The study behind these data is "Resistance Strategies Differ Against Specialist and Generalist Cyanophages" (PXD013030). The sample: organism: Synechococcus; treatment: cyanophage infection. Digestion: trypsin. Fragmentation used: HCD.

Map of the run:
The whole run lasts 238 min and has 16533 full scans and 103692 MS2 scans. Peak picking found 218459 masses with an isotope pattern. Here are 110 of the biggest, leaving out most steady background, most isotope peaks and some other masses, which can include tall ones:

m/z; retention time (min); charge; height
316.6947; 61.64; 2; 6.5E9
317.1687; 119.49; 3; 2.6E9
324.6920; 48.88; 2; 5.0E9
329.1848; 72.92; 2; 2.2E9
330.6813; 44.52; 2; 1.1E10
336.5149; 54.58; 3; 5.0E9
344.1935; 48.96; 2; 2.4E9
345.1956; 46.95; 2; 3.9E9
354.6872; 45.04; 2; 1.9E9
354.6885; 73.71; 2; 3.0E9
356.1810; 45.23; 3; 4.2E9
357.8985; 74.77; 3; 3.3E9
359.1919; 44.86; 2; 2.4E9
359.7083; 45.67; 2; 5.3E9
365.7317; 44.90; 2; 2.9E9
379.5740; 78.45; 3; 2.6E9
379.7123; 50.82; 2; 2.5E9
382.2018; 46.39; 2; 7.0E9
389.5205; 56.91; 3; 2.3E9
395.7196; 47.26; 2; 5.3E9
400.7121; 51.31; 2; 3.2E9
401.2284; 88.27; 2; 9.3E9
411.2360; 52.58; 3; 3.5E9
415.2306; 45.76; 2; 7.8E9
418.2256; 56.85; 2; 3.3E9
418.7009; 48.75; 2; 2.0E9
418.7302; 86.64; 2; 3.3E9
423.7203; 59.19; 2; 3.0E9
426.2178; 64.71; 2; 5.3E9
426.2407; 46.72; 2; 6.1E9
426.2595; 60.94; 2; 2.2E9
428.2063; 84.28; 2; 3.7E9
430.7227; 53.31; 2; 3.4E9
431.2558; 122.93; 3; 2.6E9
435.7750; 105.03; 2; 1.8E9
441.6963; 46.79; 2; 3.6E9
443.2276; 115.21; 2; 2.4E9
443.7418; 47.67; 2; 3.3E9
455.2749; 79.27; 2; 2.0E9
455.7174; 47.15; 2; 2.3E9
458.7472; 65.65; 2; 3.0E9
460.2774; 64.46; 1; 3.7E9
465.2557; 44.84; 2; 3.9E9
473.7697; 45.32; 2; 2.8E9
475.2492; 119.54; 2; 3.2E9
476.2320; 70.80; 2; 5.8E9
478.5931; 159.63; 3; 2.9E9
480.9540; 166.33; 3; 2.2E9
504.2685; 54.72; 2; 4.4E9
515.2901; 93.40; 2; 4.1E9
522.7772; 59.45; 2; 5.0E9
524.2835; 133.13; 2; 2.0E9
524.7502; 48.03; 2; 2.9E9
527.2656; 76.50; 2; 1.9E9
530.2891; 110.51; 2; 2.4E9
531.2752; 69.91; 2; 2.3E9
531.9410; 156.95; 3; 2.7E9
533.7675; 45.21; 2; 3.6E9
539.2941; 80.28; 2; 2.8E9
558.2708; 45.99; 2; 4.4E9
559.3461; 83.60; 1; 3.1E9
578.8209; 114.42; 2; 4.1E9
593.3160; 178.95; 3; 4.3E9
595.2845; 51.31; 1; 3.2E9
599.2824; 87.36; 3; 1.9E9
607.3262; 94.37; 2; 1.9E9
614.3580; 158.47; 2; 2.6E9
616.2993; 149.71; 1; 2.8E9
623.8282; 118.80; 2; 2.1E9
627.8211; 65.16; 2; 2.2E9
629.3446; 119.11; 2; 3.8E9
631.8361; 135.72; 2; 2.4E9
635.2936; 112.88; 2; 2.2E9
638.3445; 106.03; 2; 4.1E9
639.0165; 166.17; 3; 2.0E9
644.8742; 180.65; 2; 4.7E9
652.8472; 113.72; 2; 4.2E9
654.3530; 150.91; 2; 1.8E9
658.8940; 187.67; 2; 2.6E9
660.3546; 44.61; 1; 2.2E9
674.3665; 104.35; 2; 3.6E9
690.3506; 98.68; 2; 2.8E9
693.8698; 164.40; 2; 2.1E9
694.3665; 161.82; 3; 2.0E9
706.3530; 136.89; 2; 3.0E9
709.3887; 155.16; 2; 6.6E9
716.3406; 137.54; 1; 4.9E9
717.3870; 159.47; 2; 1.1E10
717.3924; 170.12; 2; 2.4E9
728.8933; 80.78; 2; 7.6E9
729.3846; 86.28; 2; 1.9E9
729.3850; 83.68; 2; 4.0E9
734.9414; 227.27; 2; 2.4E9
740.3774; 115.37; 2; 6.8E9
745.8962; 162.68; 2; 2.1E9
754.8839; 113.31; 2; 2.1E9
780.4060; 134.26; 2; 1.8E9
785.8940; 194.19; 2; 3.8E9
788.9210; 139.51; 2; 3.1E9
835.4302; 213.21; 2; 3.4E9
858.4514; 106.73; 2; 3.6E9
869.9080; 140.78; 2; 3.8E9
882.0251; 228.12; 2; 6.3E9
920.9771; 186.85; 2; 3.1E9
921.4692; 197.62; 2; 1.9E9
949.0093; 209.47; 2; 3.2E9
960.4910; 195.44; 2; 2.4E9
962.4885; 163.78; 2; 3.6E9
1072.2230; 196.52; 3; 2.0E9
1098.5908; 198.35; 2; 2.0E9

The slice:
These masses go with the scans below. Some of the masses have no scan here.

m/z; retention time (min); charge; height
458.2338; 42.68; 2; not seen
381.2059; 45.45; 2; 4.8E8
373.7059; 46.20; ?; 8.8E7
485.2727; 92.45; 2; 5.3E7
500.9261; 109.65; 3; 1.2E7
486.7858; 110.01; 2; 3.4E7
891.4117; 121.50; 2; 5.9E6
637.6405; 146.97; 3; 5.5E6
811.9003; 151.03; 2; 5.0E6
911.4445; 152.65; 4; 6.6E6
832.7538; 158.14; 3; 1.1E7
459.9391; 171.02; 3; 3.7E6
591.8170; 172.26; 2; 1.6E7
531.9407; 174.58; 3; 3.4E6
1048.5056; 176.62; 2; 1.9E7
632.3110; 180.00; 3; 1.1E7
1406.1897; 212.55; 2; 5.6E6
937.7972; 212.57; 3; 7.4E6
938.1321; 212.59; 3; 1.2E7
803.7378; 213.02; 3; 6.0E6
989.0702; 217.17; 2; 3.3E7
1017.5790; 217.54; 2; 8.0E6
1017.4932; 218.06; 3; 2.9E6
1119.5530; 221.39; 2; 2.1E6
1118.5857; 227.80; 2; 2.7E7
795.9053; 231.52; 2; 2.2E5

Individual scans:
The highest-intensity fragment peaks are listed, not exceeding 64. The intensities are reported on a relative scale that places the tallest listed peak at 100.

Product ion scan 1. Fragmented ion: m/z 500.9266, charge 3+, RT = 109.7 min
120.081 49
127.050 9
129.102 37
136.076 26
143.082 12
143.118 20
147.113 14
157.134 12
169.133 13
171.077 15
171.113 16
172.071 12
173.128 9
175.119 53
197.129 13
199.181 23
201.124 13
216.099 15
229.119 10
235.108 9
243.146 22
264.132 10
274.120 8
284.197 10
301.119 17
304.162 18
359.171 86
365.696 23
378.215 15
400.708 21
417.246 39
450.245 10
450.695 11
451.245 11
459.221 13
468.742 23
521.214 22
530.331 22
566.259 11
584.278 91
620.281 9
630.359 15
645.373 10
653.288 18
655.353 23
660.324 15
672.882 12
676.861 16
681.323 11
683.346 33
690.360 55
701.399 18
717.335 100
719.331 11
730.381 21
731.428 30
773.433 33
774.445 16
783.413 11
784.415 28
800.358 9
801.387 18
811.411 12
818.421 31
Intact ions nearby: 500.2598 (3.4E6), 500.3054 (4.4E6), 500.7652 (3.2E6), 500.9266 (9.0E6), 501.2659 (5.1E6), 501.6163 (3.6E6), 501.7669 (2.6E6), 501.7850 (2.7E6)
Ion assignments: 175.119 = y1 +R, 304.162 = y2 +E, 417.246 = y3 +L, 530.331 = y4 +I, 690.360 = y5 +C[Carbamidomethyl], 818.421 = y6 +Q, 264.132 = b5 2+, 584.278 = b6 +G, 683.346 = b7 +V, 811.411 = b8 +Q, 801.387 = y6-NH3, 400.708 = y6-H2O 2+, 450.245 = y7-H2O 2+, 655.353 = a7, 783.413 = a8
Plausible peptides:
  RSPEGGVQC[Carbamidomethyl]ILER (prob. 99%)

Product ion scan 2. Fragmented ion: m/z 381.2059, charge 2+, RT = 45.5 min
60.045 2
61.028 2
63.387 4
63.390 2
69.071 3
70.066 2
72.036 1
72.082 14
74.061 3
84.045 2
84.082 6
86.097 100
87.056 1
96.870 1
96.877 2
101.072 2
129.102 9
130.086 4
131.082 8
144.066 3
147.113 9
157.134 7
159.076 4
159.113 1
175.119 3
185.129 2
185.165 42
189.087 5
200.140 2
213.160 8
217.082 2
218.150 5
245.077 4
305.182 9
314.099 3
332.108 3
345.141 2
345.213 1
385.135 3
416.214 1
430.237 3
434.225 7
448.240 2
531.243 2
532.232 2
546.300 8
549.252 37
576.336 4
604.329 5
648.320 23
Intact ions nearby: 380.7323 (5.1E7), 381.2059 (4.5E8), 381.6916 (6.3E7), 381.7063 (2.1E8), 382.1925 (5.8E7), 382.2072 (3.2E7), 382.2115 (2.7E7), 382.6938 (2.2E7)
Ion assignments: 147.113 = y1 +K, 218.150 = y2 +A, 305.182 = y3 +S, 434.225 = y4 +E, 549.252 = y5 +D, 648.320 = y6 +V, 213.160 = b2 +IV, 129.102 = y1-H2O, 130.086 = y1-NH3, 200.140 = y2-H2O, 416.214 = y4-H2O, 531.243 = y5-H2O, 185.165 = a2, 131.082 = internal SA-CO, 159.076 = internal SA, 189.087 = internal ES-CO, 217.082 = internal ES, 245.077 = internal DE, 314.099 = internal DES-H2O, 332.108 = internal DES, 60.045 = imm S, 72.082 = imm V, 84.045 = imm E-H2O, 84.082 = imm K-NH3, 86.097 = imm L/I
Plausible peptides:
  IVDESAK (prob. 99%)

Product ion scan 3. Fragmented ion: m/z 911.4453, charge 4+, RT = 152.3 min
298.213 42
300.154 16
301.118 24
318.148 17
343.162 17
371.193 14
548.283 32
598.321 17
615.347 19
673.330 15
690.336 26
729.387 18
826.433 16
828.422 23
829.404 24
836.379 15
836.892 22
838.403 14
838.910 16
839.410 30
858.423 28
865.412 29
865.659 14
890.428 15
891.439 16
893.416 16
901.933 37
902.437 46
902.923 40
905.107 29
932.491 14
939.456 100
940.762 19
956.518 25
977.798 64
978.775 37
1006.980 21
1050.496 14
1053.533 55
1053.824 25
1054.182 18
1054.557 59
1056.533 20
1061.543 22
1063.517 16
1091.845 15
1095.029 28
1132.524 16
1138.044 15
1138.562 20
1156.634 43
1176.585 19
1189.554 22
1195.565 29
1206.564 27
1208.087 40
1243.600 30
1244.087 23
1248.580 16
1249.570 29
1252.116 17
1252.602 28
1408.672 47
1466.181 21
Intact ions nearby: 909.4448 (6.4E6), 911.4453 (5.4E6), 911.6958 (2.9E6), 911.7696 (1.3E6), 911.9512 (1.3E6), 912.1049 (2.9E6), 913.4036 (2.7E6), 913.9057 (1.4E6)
Ion assignments: 1063.517 = y9, 673.330 = y12 2+ +PAN, 1138.562 = y21 2+, 1252.602 = y23 2+ +ID, 1053.824 = y30 3+, 865.412 = y33 4+ +LAD, 298.213 = b3 +LAL, 598.321 = b7, 826.433 = b9 +ID, 1243.600 = y23-H2O 2+, 1244.087 = y23-NH3 2+, 1189.554 = b24-NH3 2+, 865.659 = y33 4+ isotope
Plausible peptides:
  LALADGGIDPSEIDYVNAHGTSTPANDK[Carboxymethyl]NETSAIK (prob. 30%)

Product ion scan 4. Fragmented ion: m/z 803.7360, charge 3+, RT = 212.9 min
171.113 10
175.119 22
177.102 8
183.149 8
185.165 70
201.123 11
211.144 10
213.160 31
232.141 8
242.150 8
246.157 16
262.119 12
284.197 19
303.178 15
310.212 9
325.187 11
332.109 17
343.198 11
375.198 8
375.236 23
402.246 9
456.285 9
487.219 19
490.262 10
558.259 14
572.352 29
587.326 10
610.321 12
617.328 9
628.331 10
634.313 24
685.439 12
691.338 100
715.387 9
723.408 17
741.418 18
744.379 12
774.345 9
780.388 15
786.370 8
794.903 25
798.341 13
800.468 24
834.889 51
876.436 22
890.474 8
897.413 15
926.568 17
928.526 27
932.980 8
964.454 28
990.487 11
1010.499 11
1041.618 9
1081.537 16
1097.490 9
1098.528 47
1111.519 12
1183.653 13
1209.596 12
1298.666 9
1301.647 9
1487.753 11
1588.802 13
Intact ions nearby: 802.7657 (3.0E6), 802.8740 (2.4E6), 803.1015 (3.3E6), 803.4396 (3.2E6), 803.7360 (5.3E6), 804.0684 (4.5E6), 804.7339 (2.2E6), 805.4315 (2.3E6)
Ion assignments: 175.119 = y1 +R, 375.236 = y3 +SI, 490.262 = y4 +N[Deamidated], 634.313 = y6 +GS, 691.338 = y7 +G, 964.454 = y9 +C[Carbamidomethyl]I, 1111.519 = y10 +F, 786.370 = y14 2+, 834.889 = y15 2+ +P, 343.198 = b4, 456.285 = b5 +I, 628.331 = b7 +GD, 741.418 = b8 +L, 1298.666 = b13, 1081.537 = y20-H2O 2+, 325.187 = b4-H2O, 610.321 = b7-H2O, 723.408 = b8-H2O, 284.197 = internal IIG, 487.219 = internal PPYE, 558.259 = internal PPYEA
Plausible peptides:
  AGTIIGDLPPYEAFC[Carbamidomethyl]IGGSN[Deamidated]SIR (prob. 98%)

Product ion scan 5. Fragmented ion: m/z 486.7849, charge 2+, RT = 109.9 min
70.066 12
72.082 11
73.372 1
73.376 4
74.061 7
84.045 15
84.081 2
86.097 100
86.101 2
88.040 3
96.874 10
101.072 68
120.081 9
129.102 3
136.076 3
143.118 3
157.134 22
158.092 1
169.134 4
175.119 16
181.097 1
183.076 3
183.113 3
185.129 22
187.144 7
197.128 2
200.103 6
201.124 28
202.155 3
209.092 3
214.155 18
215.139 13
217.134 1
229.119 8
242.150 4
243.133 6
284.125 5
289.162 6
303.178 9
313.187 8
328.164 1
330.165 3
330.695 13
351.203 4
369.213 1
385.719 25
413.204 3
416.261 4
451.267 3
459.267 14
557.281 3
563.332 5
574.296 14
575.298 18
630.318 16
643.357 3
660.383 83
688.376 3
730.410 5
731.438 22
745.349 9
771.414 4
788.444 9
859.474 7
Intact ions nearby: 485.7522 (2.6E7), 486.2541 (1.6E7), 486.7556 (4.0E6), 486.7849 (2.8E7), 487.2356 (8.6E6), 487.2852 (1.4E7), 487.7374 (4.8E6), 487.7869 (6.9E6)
Ion assignments: 175.119 = y1 +R, 303.178 = y2 +Q, 416.261 = y3 +L, 563.332 = y4 +F, 660.383 = y5 +P, 330.695 = y5 2+, 788.444 = y6 +Q, 859.474 = y7 +A, 185.129 = b2 +LA, 313.187 = b3 +Q, 158.092 = y1-NH3, 643.357 = y5-NH3, 771.414 = y6-NH3, 157.134 = a2, 200.103 = internal AQ, 214.155 = internal LQ-CO, 242.150 = internal LQ, 70.066 = imm P, 84.045 = imm Q-NH3, 86.097 = imm L/I, 101.072 = imm Q, 120.081 = imm F
Plausible peptides:
  LAQPFLQR (prob. 99%)

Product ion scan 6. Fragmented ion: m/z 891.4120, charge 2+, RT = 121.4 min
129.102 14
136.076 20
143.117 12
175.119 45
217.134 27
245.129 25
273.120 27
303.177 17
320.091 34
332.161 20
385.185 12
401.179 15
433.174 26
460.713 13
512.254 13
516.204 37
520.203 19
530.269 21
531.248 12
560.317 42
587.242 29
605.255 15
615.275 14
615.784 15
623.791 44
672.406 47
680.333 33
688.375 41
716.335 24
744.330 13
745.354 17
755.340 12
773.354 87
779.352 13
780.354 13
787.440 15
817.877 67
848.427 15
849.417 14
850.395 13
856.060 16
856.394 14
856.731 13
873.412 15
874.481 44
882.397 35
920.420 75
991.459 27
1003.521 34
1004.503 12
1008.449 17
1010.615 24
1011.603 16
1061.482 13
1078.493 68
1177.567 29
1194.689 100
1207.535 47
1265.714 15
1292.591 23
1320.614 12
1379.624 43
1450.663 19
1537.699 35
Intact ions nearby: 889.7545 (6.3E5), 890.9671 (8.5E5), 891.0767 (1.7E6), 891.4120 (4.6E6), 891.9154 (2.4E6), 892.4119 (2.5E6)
Ion assignments: none made
Plausible peptides: no reliable match

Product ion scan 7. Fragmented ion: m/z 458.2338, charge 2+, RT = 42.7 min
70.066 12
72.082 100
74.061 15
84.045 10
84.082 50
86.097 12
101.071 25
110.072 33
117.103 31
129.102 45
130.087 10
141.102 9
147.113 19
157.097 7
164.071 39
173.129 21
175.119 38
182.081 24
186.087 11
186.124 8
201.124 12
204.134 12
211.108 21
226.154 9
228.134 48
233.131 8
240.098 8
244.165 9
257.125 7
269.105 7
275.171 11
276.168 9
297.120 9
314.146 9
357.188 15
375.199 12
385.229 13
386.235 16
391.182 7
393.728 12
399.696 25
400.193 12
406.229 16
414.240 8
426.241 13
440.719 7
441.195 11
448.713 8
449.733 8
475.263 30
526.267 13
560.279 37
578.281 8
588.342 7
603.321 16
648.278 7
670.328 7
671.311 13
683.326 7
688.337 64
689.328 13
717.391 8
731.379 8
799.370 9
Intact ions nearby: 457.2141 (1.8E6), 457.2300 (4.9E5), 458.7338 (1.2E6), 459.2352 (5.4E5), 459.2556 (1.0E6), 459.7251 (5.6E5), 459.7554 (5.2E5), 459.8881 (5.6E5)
Ion assignments: 175.119 = y1 +R, 375.199 = y3 +AE, 560.279 = y5 +GQ, 688.337 = y6 +Q, 228.134 = b2 +VQ, 357.188 = y3-H2O, 670.328 = y6-H2O, 671.311 = y6-NH3, 799.370 = y7-NH3, 399.696 = y7-H2O 2+, 400.193 = y7-NH3 2+, 211.108 = b2-NH3, 257.125 = internal GQA, 72.082 = imm V, 84.045 = imm E-H2O, 101.071 = imm Q
Plausible peptides:
  VQQGQAER (prob. 90%)
Likely co-fragmented peptide: ANQQGGSVR, charge 2, m/z 458.73; its peaks: 186.087 = b2, 314.146 = b3, 475.263 = y5, 603.321 = y6, 731.379 = y7

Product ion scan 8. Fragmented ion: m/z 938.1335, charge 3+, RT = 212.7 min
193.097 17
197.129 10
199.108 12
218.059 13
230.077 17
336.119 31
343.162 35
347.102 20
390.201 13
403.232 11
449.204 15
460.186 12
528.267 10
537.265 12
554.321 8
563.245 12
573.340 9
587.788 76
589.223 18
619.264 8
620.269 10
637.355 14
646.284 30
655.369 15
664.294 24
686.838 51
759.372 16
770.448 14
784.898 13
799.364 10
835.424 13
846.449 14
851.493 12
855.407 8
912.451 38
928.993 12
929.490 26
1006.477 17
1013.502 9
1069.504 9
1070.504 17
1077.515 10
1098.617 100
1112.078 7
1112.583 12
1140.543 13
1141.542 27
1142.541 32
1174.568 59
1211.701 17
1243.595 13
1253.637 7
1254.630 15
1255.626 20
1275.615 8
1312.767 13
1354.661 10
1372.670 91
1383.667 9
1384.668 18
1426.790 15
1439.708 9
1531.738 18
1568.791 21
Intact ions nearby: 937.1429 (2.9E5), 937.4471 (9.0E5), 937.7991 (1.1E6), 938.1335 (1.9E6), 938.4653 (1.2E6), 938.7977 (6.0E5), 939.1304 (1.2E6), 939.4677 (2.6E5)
Ion assignments: 403.232 = y3 +VER, 573.340 = y5 +AV, 846.449 = y7 +SW, 1006.477 = y8 +C[Carbamidomethyl], 1077.515 = y9 +A, 1174.568 = y10 +P, 587.788 = y10 2+, 1275.615 = y11 +T, 1372.670 = y12 +P, 686.838 = y12 2+, 1568.791 = y14 +PV, 784.898 = y14 2+, 835.424 = y15 2+ +T, 1112.078 = y20 2+, 218.059 = b2 +GC[Carbamidomethyl], 347.102 = b3 +E, 460.186 = b4 +L, 589.223 = b5 +E, 799.364 = b7 +PL, 912.451 = b8 +L, 1013.502 = b9 +T, 1142.541 = b10 +E, 1243.595 = b11 +T, 1439.708 = b13 +PV, 1354.661 = y12-H2O, 197.129 = internal PV, 199.108 = internal TP, 554.321 = internal PLLTE, 655.369 = internal PLLTET, 1112.583 = y20 2+ isotope
Plausible peptides:
  GC[Carbamidomethyl]ELEPLLTETPVPTPAC[Carbamidomethyl]SWAVVER picked at isotope +1 (prob. 99%)

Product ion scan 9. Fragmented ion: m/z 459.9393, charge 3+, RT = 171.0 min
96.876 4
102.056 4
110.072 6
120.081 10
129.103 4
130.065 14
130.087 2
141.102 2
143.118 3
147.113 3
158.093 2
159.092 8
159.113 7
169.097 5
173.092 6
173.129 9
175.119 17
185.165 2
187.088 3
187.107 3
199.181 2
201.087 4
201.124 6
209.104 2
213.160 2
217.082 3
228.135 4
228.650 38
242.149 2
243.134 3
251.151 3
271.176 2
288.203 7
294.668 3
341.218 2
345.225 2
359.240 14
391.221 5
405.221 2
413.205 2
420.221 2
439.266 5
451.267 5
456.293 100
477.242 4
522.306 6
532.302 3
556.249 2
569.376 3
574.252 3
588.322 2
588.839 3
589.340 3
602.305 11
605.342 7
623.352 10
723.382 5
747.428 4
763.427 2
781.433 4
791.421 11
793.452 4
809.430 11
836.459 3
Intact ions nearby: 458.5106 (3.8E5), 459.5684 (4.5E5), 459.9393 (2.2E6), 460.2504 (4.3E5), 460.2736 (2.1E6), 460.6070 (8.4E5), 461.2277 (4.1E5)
Ion assignments: 175.119 = y1 +R, 288.203 = y2 +I, 359.240 = y3 +A, 456.293 = y4 +P, 228.650 = y4 2+, 569.376 = y5 +L, 589.340 = y10 2+, 201.124 = b2 +SL, 451.267 = b4 +LH, 522.306 = b5 +A, 623.352 = b6 +T, 809.430 = b7 +W, 405.221 = b7 2+, 158.093 = y1-NH3, 271.176 = y2-NH3, 439.266 = y4-NH3, 605.342 = b6-H2O, 791.421 = b7-H2O, 173.129 = a2, 781.433 = a7, 141.102 = internal PA-CO, 169.097 = internal PA, 173.092 = internal AT, 209.104 = internal HA, 251.151 = internal LH, 110.072 = imm H, 159.092 = imm W
Plausible peptides:
  SLLHATWLPAIR (prob. 99%)

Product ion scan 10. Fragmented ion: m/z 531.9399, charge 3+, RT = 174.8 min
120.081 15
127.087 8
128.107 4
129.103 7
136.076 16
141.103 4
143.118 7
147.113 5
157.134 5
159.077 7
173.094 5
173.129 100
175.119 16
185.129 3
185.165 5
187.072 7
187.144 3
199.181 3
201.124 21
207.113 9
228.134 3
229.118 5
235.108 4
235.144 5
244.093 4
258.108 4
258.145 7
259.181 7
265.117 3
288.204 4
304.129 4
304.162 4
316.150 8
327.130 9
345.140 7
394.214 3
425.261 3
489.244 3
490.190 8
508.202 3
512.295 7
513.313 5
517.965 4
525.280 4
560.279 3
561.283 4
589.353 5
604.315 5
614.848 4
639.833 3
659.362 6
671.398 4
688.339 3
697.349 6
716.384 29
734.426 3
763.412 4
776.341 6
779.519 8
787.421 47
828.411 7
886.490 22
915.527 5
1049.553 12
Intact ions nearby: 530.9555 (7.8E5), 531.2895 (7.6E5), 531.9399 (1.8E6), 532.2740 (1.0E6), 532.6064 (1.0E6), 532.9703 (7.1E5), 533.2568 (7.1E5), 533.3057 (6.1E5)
Ion assignments: 175.119 = y1 +R, 288.204 = y2 +L, 425.261 = y3 +H, 512.295 = y4 +S, 659.362 = y5 +F, 716.384 = y6 +G, 787.421 = y7 +A, 394.214 = y7 2+, 886.490 = y8 +V, 1049.553 = y9 +Y, 525.280 = y9 2+, 604.315 = y11 2+ +GT, 639.833 = y12 2+ +A, 697.349 = y13 2+ +D, 201.124 = b2 +SI, 316.150 = b3 +D, 688.339 = y13-H2O 2+, 173.129 = a2, 159.077 = internal GT, 187.072 = internal DA, 207.113 = internal FS-CO, 228.134 = internal VAG, 229.118 = internal ID, 235.108 = internal FS, 244.093 = internal DAG, 265.117 = internal TY, 345.140 = internal DAGT, 120.081 = imm F, 136.076 = imm Y
Plausible peptides:
  SIDAGTYVAGFSHLR (prob. 99%)

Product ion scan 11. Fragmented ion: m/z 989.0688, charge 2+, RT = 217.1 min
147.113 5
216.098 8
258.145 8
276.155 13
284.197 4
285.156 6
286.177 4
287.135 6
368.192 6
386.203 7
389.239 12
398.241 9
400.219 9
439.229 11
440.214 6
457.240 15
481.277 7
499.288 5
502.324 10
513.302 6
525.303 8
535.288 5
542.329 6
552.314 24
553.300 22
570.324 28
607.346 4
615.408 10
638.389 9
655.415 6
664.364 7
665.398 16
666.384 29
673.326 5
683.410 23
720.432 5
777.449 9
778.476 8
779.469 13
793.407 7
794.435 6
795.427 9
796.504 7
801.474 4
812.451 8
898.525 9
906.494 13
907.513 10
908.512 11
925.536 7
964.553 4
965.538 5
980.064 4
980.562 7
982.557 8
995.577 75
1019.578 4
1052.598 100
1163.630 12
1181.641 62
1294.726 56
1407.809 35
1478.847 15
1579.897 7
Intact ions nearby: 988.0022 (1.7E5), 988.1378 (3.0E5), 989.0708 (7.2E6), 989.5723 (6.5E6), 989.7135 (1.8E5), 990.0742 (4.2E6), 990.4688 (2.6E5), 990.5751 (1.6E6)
Ion assignments: 147.113 = y1 +K, 276.155 = y2 +E, 389.239 = y3 +I, 502.324 = y4 +L, 615.408 = y5 +L, 801.474 = y7 +GE, 898.525 = y8 +P, 995.577 = y9 +P, 1052.598 = y10 +G, 1181.641 = y11 +E, 1294.726 = y12 +L, 1407.809 = y13 +L, 1478.847 = y14 +A, 1579.897 = y15 +T, 284.197 = b3 +IGL, 398.241 = b4 +N, 499.288 = b5 +T, 570.324 = b6 +A, 683.410 = b7 +L, 925.536 = b9 +LE, 982.557 = b10 +G, 258.145 = y2-H2O, 1163.630 = y11-H2O, 481.277 = b5-H2O, 552.314 = b6-H2O, 553.300 = b6-NH3, 665.398 = b7-H2O, 666.384 = b7-NH3, 778.476 = b8-H2O, 779.469 = b8-NH3, 908.512 = b9-NH3, 964.553 = b10-H2O, 965.538 = b10-NH3, 542.329 = a6, 655.415 = a7, 980.064 = precursor-H2O 2+, 980.562 = precursor-NH3 2+, 216.098 = internal NT, 285.156 = internal GLN, 286.177 = internal TAL, 287.135 = internal NTA, 386.203 = internal GLNT, 400.219 = internal LNTA, 607.346 = internal PPGELL
Plausible peptides:
  IGLNTALLEGPPGELLIEK (prob. 99%)

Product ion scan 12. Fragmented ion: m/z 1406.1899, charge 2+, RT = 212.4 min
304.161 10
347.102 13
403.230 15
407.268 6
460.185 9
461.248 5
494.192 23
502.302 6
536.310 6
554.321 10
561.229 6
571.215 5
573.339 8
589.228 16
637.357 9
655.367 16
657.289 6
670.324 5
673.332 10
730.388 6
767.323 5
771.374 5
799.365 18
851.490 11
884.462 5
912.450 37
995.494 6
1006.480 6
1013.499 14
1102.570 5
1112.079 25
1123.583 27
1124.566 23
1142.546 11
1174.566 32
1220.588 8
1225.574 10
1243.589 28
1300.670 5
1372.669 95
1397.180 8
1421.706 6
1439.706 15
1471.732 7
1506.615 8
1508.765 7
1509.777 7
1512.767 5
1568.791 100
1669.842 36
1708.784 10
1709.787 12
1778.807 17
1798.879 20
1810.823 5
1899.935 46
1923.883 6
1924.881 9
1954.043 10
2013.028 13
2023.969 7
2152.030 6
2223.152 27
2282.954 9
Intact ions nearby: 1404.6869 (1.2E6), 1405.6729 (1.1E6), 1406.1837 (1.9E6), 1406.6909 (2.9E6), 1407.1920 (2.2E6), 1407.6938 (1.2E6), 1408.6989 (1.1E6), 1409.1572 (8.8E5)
Ion assignments: 304.161 = y2 +ER, 403.230 = y3 +V, 502.302 = y4 +V, 573.339 = y5 +A, 1006.480 = y8 +C[Carbamidomethyl]SW, 1174.566 = y10 +PA, 1372.669 = y12 +PT, 1471.732 = y13 +V, 1568.791 = y14 +P, 1669.842 = y15 +T, 1798.879 = y16 +E, 1899.935 = y17 +T, 2013.028 = y18 +L, 2223.152 = y20 +PL, 1112.079 = y20 2+, 347.102 = b3 +GC[Carbamidomethyl]E, 460.185 = b4 +L, 589.228 = b5 +E, 799.365 = b7 +PL, 912.450 = b8 +L, 1013.499 = b9 +T, 1142.546 = b10 +E, 1243.589 = b11 +T, 1439.706 = b13 +PV, 571.215 = b5-H2O, 995.494 = b9-H2O, 1225.574 = b11-H2O, 1421.706 = b13-H2O, 771.374 = a7, 884.462 = a8, 1397.180 = precursor-H2O 2+, 554.321 = internal PLLTE, 655.367 = internal PLLTET
Plausible peptides:
  GC[Carbamidomethyl]ELEPLLTETPVPTPAC[Carbamidomethyl]SWAVVER (prob. 99%)

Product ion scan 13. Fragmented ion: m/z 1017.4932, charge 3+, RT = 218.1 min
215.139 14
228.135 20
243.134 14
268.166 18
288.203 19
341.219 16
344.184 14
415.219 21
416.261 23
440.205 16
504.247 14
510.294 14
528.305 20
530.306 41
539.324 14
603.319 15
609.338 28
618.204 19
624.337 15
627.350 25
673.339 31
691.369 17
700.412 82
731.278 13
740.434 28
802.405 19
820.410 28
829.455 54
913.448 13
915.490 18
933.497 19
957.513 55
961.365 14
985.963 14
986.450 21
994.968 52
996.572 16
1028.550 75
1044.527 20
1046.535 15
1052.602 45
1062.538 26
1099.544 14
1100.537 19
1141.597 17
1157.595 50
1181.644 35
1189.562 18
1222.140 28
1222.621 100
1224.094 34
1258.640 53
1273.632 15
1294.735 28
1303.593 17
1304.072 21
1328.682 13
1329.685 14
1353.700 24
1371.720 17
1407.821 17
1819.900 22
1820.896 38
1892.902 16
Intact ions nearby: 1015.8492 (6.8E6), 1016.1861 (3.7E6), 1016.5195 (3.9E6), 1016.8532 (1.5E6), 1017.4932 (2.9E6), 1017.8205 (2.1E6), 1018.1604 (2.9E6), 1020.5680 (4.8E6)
Ion assignments: 288.203 = y2 +LR, 416.261 = y3 +Q, 530.306 = y4 +N, 700.412 = y6 +GL, 829.455 = y7 +E, 957.513 = y8 +Q, 1028.550 = y9 +A, 1157.595 = y10 +E, 1258.640 = y11 +T, 1371.720 = y12 +L, 994.968 = y17 2+, 415.219 = b4, 528.305 = b5 +L, 691.369 = b6 +Y, 820.410 = b7 +E, 933.497 = b8 +L, 1062.538 = b9 +E, 985.963 = y17-H2O 2+, 986.450 = y17-NH3 2+, 268.166 = b3-H2O, 510.294 = b5-H2O, 802.405 = b7-H2O, 915.490 = b8-H2O, 1044.527 = b9-H2O, 215.139 = internal TL, 228.135 = internal LN, 243.134 = internal LE, 344.184 = internal TLE
Plausible peptides:
  ATLELYELEPDEEM[Oxidation]LTEAQEGLNQLR (prob. 99%)

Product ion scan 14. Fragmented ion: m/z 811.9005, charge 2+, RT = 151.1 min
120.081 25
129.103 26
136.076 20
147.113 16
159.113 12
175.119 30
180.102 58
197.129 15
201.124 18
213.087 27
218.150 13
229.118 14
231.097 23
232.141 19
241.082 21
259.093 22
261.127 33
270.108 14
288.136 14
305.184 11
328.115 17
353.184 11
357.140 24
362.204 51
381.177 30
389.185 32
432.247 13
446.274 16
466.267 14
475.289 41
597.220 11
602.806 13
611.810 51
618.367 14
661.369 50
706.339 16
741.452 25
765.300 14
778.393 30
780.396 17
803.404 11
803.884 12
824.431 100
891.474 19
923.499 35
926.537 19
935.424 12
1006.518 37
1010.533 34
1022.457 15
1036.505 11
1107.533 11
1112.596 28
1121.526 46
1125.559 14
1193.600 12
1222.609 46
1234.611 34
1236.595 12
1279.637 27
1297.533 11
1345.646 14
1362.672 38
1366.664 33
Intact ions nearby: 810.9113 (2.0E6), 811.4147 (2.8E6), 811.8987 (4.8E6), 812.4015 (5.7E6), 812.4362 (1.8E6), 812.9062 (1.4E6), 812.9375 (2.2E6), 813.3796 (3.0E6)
Ion assignments: 175.119 = y1 +R, 232.141 = y2 +G, 446.274 = y4 +TL, 778.393 = y7 +C[Carbamidomethyl]TA, 891.474 = y8 +L, 1121.526 = y10 +DD, 1234.611 = y11 +L, 1362.672 = y12 +Q, 261.127 = b2 +LM[Oxidation], 389.185 = b3 +Q, 1345.646 = y12-NH3, 197.129 = b2-CH4SO
Plausible peptides:
  LM[Oxidation]QLDDLC[Carbamidomethyl]TATLGR (prob. 99%)

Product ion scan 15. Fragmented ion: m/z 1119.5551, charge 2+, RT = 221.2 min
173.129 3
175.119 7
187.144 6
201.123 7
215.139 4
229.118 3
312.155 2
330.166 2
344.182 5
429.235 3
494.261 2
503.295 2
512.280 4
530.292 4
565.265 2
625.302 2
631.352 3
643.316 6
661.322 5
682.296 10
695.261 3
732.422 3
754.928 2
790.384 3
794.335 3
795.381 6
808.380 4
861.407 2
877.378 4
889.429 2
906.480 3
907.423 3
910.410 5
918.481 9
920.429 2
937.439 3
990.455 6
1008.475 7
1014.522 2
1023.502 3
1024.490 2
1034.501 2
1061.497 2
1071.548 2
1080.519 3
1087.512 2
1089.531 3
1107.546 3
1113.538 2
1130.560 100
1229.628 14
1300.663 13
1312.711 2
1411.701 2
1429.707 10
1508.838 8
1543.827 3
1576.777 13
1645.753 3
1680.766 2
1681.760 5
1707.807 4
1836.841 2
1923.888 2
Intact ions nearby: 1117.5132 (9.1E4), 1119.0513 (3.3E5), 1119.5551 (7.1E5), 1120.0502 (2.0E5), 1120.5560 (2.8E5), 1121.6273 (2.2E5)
Ion assignments: 175.119 = y1 +R, 503.295 = y4 +TQV, 631.352 = y5 +Q, 918.481 = y7 +WT, 1130.560 = y9 +PD, 1229.628 = y10 +V, 1300.663 = y11 +A, 1429.707 = y12 +E, 1576.777 = y13 +F, 1707.807 = y14 +M, 1923.888 = y16 +DT, 201.123 = b2 +TV, 429.235 = b4 +ID, 661.322 = b6 +TM, 937.439 = b8 +FE, 1008.475 = b9 +A, 1107.546 = b10 +V, 1113.538 = y9-NH3, 1411.701 = y12-H2O, 643.316 = b6-H2O, 790.384 = b7-H2O, 990.455 = b9-H2O, 1089.531 = b10-H2O, 173.129 = a2, 229.118 = internal ID, 312.155 = internal VPD, 330.166 = internal IDT
Plausible peptides:
  TVIDTMFEAVPDWTQTQVR picked at isotope +1 (prob. 99%)

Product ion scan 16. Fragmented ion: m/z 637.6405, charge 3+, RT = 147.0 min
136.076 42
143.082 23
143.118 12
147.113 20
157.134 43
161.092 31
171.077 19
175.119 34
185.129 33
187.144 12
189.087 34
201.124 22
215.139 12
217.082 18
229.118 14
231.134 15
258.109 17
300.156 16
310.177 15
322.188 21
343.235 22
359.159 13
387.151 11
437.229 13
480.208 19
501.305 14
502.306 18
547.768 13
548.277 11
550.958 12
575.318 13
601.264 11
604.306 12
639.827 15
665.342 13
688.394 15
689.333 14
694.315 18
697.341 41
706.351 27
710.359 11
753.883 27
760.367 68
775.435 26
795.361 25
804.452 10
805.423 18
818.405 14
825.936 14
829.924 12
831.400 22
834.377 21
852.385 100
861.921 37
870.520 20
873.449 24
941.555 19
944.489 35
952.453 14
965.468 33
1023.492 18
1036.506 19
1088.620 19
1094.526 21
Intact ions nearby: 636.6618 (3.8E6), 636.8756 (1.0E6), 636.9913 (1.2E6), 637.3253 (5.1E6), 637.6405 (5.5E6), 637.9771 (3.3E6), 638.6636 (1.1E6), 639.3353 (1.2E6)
Ion assignments: 175.119 = y1 +R, 706.351 = y6, 805.423 = y7 +V, 952.453 = y8 +M[Oxidation], 1023.492 = y9 +A, 1094.526 = y10 +A, 547.768 = y10 2+, 604.306 = y11 2+ +L, 639.827 = y12 2+ +A, 697.341 = y13 2+ +D, 753.883 = y14 2+ +I, 818.405 = y15 2+ +E, 861.921 = y16 2+ +S, 189.087 = b2 +ST, 665.342 = y13-CH4SO 2+, 829.924 = y16-CH4SO 2+, 171.077 = b2-H2O, 258.109 = b3-H2O, 387.151 = b4-H2O, 161.092 = a2, 300.156 = internal IDA
Plausible peptides:
  STSEIDALAAM[Oxidation]VSDSNKR (prob. 99%)

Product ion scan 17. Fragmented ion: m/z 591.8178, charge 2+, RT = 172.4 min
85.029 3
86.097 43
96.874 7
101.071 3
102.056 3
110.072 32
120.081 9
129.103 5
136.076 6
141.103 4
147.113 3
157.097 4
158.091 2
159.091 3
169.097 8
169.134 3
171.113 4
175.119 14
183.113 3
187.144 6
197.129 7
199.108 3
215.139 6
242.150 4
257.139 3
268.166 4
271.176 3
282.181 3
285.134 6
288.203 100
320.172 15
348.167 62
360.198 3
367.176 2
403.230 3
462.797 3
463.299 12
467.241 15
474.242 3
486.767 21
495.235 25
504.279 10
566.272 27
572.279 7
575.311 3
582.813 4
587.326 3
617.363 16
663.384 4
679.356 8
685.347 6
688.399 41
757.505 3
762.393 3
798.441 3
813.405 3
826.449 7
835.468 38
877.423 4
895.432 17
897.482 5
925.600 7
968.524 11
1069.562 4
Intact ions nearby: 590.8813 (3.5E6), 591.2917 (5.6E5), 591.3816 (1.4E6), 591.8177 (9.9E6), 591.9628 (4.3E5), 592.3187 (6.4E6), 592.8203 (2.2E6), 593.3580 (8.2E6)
Ion assignments: 175.119 = y1 +R, 288.203 = y2 +L, 403.230 = y3 +D, 504.279 = y4 +T, 617.363 = y5 +L, 688.399 = y6 +A, 835.468 = y7 +F, 486.767 = y8 2+ +H, 348.167 = b3 +[Gln->pyro-Glu]-QVH, 495.235 = b4 +F, 566.272 = b5 +A, 679.356 = b6 +L, 895.432 = b8 +TD, 158.091 = y1-NH3, 271.176 = y2-NH3, 762.393 = b7-H2O, 877.423 = b8-H2O, 183.113 = a2, 320.172 = a3, 467.241 = a4, 582.813 = precursor-H2O 2+, 187.144 = internal LT-CO, 197.129 = internal LT-H2O, 215.139 = internal LT, 257.139 = internal HF-CO, 285.134 = internal HF, 86.097 = imm L/I, 101.071 = imm Q, 110.072 = imm H, 120.081 = imm F
Plausible peptides:
  [Gln->pyro-Glu]-QVHFALTDLR (prob. 99%)

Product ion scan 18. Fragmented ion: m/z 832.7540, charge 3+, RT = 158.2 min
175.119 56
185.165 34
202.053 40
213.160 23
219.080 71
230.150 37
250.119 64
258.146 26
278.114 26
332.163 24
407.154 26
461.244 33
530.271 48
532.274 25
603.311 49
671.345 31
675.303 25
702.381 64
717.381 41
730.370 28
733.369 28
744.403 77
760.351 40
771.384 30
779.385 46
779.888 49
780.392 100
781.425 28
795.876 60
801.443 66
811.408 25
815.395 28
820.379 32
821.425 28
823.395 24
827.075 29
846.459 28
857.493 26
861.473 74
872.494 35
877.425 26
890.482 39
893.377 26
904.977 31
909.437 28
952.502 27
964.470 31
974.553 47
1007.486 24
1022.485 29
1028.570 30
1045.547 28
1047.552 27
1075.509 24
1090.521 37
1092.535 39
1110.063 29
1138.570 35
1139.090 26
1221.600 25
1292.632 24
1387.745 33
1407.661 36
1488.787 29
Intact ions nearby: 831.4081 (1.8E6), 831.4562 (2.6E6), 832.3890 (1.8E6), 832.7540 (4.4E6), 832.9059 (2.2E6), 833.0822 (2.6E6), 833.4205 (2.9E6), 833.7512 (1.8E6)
Ion assignments: 175.119 = y1 +R, 530.271 = y5, 744.403 = y7 +TL, 857.493 = y8 +I, 717.381 = y13 2+, 781.425 = y14 2+ +K, 952.502 = y17 2+ +DNI, 1045.547 = y18 2+ +W, 1110.063 = y19 2+ +E, 278.114 = b2 +[Carbamidomethyl]-GY, 407.154 = b3 +E, 820.379 = b13 2+, 1092.535 = y10-NH3, 250.119 = a2, 827.075 = precursor-NH3 3+
Plausible peptides:
  [Carbamidomethyl]-GYEWDNIKPQVDHITLPSGNR (prob. 35%)

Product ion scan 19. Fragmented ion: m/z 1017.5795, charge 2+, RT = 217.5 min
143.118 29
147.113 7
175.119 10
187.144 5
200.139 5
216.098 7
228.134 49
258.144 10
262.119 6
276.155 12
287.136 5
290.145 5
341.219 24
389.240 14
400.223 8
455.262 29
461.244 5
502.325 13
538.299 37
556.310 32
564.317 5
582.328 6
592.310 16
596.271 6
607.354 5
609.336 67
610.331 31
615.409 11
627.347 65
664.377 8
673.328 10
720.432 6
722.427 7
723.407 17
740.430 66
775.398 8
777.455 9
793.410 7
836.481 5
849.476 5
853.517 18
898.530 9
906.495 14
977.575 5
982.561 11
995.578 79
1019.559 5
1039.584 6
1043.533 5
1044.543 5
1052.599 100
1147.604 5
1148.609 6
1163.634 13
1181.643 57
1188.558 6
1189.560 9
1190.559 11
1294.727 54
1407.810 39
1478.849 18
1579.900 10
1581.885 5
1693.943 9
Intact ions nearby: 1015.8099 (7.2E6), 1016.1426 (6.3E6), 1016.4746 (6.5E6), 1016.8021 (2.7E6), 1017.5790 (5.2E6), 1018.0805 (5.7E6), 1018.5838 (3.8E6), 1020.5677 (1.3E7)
Compared with scan 11, the neutral mass is about 57.02 Da heavier. Shared peaks include scan 11's y8, y9, y10, y11, y12, y13, y14 and y15. Shifted by that mass: scan 11's b3 to 341.219, b4 to 455.262, b5 to 556.310, b6 to 627.347, b7 to 740.430.
Ion assignments: 147.113 = y1 +K, 276.155 = y2 +E, 389.240 = y3 +I, 502.325 = y4 +L, 615.409 = y5 +L, 898.530 = y8 +PGE, 995.578 = y9 +P, 1052.599 = y10 +G, 1181.643 = y11 +E, 1294.727 = y12 +L, 1407.810 = y13 +L, 1478.849 = y14 +A, 1579.900 = y15 +T, 1693.943 = y16 +N, 228.134 = b2 +[Carbamidomethyl]-IG, 341.219 = b3 +L, 455.262 = b4 +N, 556.310 = b5 +T, 627.347 = b6 +A, 740.430 = b7 +L, 853.517 = b8 +L, 982.561 = b9 +E, 1039.584 = b10 +G, 258.144 = y2-H2O, 977.575 = y9-H2O, 1163.634 = y11-H2O, 538.299 = b5-H2O, 609.336 = b6-H2O, 722.427 = b7-H2O, 723.407 = b7-NH3, 836.481 = b8-NH3, 143.118 = a1, 200.139 = a2, 216.098 = internal NT, 287.136 = internal NTA, 400.223 = internal LNTA
Plausible peptides:
  [Carbamidomethyl]-IGLNTALLEGPPGELLIEK (prob. 55%)

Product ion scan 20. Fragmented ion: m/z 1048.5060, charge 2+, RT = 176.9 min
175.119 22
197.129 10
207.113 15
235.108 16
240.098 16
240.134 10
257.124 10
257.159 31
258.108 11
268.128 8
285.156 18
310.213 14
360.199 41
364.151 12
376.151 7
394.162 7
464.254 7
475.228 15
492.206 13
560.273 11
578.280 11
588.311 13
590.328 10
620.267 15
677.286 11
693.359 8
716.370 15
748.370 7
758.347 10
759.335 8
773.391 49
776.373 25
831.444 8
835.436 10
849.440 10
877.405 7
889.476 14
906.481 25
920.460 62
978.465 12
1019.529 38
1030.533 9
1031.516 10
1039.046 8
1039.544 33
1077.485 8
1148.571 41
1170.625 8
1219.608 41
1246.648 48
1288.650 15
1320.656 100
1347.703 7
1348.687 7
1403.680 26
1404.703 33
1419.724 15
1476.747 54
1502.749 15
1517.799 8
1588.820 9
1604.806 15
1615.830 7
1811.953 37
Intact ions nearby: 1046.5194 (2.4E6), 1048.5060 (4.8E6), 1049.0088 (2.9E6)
Ion assignments: 175.119 = y1 +R, 360.199 = y3 +GQ, 475.228 = y4 +D, 588.311 = y5 +L, 716.370 = y7 +GA, 773.391 = y8 +G, 920.460 = y9 +F, 1019.529 = y10 +V, 1148.571 = y11 +E, 1219.608 = y12 +A, 1320.656 = y13 +T, 1419.724 = y14 +V, 1476.747 = y15 +G, 1604.806 = y16 +Q, 235.108 = b2 +SF, 364.151 = b3 +E, 492.206 = b4 +Q, 620.267 = b5 +Q, 677.286 = b6 +G, 877.405 = b8 +VT, 1077.485 = b10 +AE, 758.347 = b7-H2O, 759.335 = b7-NH3, 207.113 = a2, 240.098 = internal EQ-H2O, 257.124 = internal QQ, 258.108 = internal EQ, 285.156 = internal QGV
Plausible peptides:
  SFEQQGVTAEVFGGALDGQR (prob. 99%)

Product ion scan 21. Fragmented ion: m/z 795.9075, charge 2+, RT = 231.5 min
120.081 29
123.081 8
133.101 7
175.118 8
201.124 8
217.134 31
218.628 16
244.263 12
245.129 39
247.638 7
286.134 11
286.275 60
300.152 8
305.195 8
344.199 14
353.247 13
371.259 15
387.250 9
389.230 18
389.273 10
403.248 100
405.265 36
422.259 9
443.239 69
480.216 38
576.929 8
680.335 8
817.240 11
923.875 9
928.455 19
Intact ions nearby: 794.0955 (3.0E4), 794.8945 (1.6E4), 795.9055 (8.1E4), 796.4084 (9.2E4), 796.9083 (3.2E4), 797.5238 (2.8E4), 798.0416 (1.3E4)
Ion assignments: none made
Plausible peptides: not identified

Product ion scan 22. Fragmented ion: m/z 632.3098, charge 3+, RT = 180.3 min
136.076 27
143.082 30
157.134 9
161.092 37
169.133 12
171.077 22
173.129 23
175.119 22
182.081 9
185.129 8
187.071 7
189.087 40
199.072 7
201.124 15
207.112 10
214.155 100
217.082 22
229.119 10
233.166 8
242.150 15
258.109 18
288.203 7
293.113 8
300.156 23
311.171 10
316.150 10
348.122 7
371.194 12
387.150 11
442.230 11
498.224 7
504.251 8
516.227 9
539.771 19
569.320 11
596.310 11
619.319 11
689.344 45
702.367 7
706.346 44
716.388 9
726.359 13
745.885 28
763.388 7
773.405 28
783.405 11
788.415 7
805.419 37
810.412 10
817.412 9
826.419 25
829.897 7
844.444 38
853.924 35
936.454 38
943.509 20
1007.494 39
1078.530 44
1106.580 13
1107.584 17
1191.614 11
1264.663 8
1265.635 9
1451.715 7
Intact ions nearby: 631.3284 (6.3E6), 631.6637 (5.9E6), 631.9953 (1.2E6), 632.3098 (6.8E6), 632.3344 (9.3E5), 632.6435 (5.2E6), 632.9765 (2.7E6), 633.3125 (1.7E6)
Against scan 16, this peptide measures about 15.99 Da lighter. Shared peaks include scan 16's b2, y1, y6 and y7. Moved by the same mass, divided by the ion's charge: that scan's y8 to 936.454, y9 to 1007.494, y10 to 1078.530, y10 2+ to 539.771, y11 2+ to 596.310.
Ion assignments: 175.119 = y1 +R, 619.319 = y5, 706.346 = y6 +S, 805.419 = y7 +V, 936.454 = y8 +M, 1007.494 = y9 +A, 504.251 = y9 2+, 1078.530 = y10 +A, 539.771 = y10 2+, 1191.614 = y11 +L, 596.310 = y11 2+, 689.344 = y13 2+ +DA, 745.885 = y14 2+ +I, 810.412 = y15 2+ +E, 853.924 = y16 2+ +S, 189.087 = b2 +ST, 171.077 = b2-H2O, 258.109 = b3-H2O, 387.150 = b4-H2O, 161.092 = a2, 143.082 = internal AA, 157.134 = internal AL-CO, 185.129 = internal AL, 187.071 = internal DA, 199.072 = internal SE-H2O, 201.124 = internal ID-CO, 217.082 = internal SE, 229.119 = internal ID, 300.156 = internal IDA, 371.194 = internal DALA
Plausible peptides:
  STSEIDALAAMVSDSNKR (prob. 99%)

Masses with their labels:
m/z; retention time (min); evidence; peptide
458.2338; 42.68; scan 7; VQQGQAER
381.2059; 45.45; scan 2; IVDESAK
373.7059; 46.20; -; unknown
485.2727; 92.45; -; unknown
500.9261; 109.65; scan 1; RSPEGGVQC[Carbamidomethyl]ILER
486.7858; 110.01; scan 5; LAQPFLQR
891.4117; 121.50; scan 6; unknown
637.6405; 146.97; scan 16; STSEIDALAAM[Oxidation]VSDSNKR
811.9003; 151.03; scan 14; LM[Oxidation]QLDDLC[Carbamidomethyl]TATLGR
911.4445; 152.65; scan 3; LALADGGIDPSEIDYVNAHGTSTPANDK[Carboxymethyl]NETSAIK (only a guess)
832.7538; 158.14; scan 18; [Carbamidomethyl]-GYEWDNIKPQVDHITLPSGNR (only a guess)
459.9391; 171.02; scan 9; SLLHATWLPAIR
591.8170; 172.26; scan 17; [Gln->pyro-Glu]-QVHFALTDLR
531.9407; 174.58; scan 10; SIDAGTYVAGFSHLR
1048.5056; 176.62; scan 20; SFEQQGVTAEVFGGALDGQR
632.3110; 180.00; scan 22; STSEIDALAAMVSDSNKR
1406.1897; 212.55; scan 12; GC[Carbamidomethyl]ELEPLLTETPVPTPAC[Carbamidomethyl]SWAVVER
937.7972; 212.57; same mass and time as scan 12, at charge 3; GC[Carbamidomethyl]ELEPLLTETPVPTPAC[Carbamidomethyl]SWAVVER
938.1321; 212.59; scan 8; GC[Carbamidomethyl]ELEPLLTETPVPTPAC[Carbamidomethyl]SWAVVER picked at isotope +1
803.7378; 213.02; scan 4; AGTIIGDLPPYEAFC[Carbamidomethyl]IGGSN[Deamidated]SIR
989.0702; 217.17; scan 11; IGLNTALLEGPPGELLIEK
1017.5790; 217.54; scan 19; [Carbamidomethyl]-IGLNTALLEGPPGELLIEK (uncertain)
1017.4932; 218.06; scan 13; ATLELYELEPDEEM[Oxidation]LTEAQEGLNQLR
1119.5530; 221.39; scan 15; TVIDTMFEAVPDWTQTQVR picked at isotope +1
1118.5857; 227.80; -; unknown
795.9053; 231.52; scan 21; unknown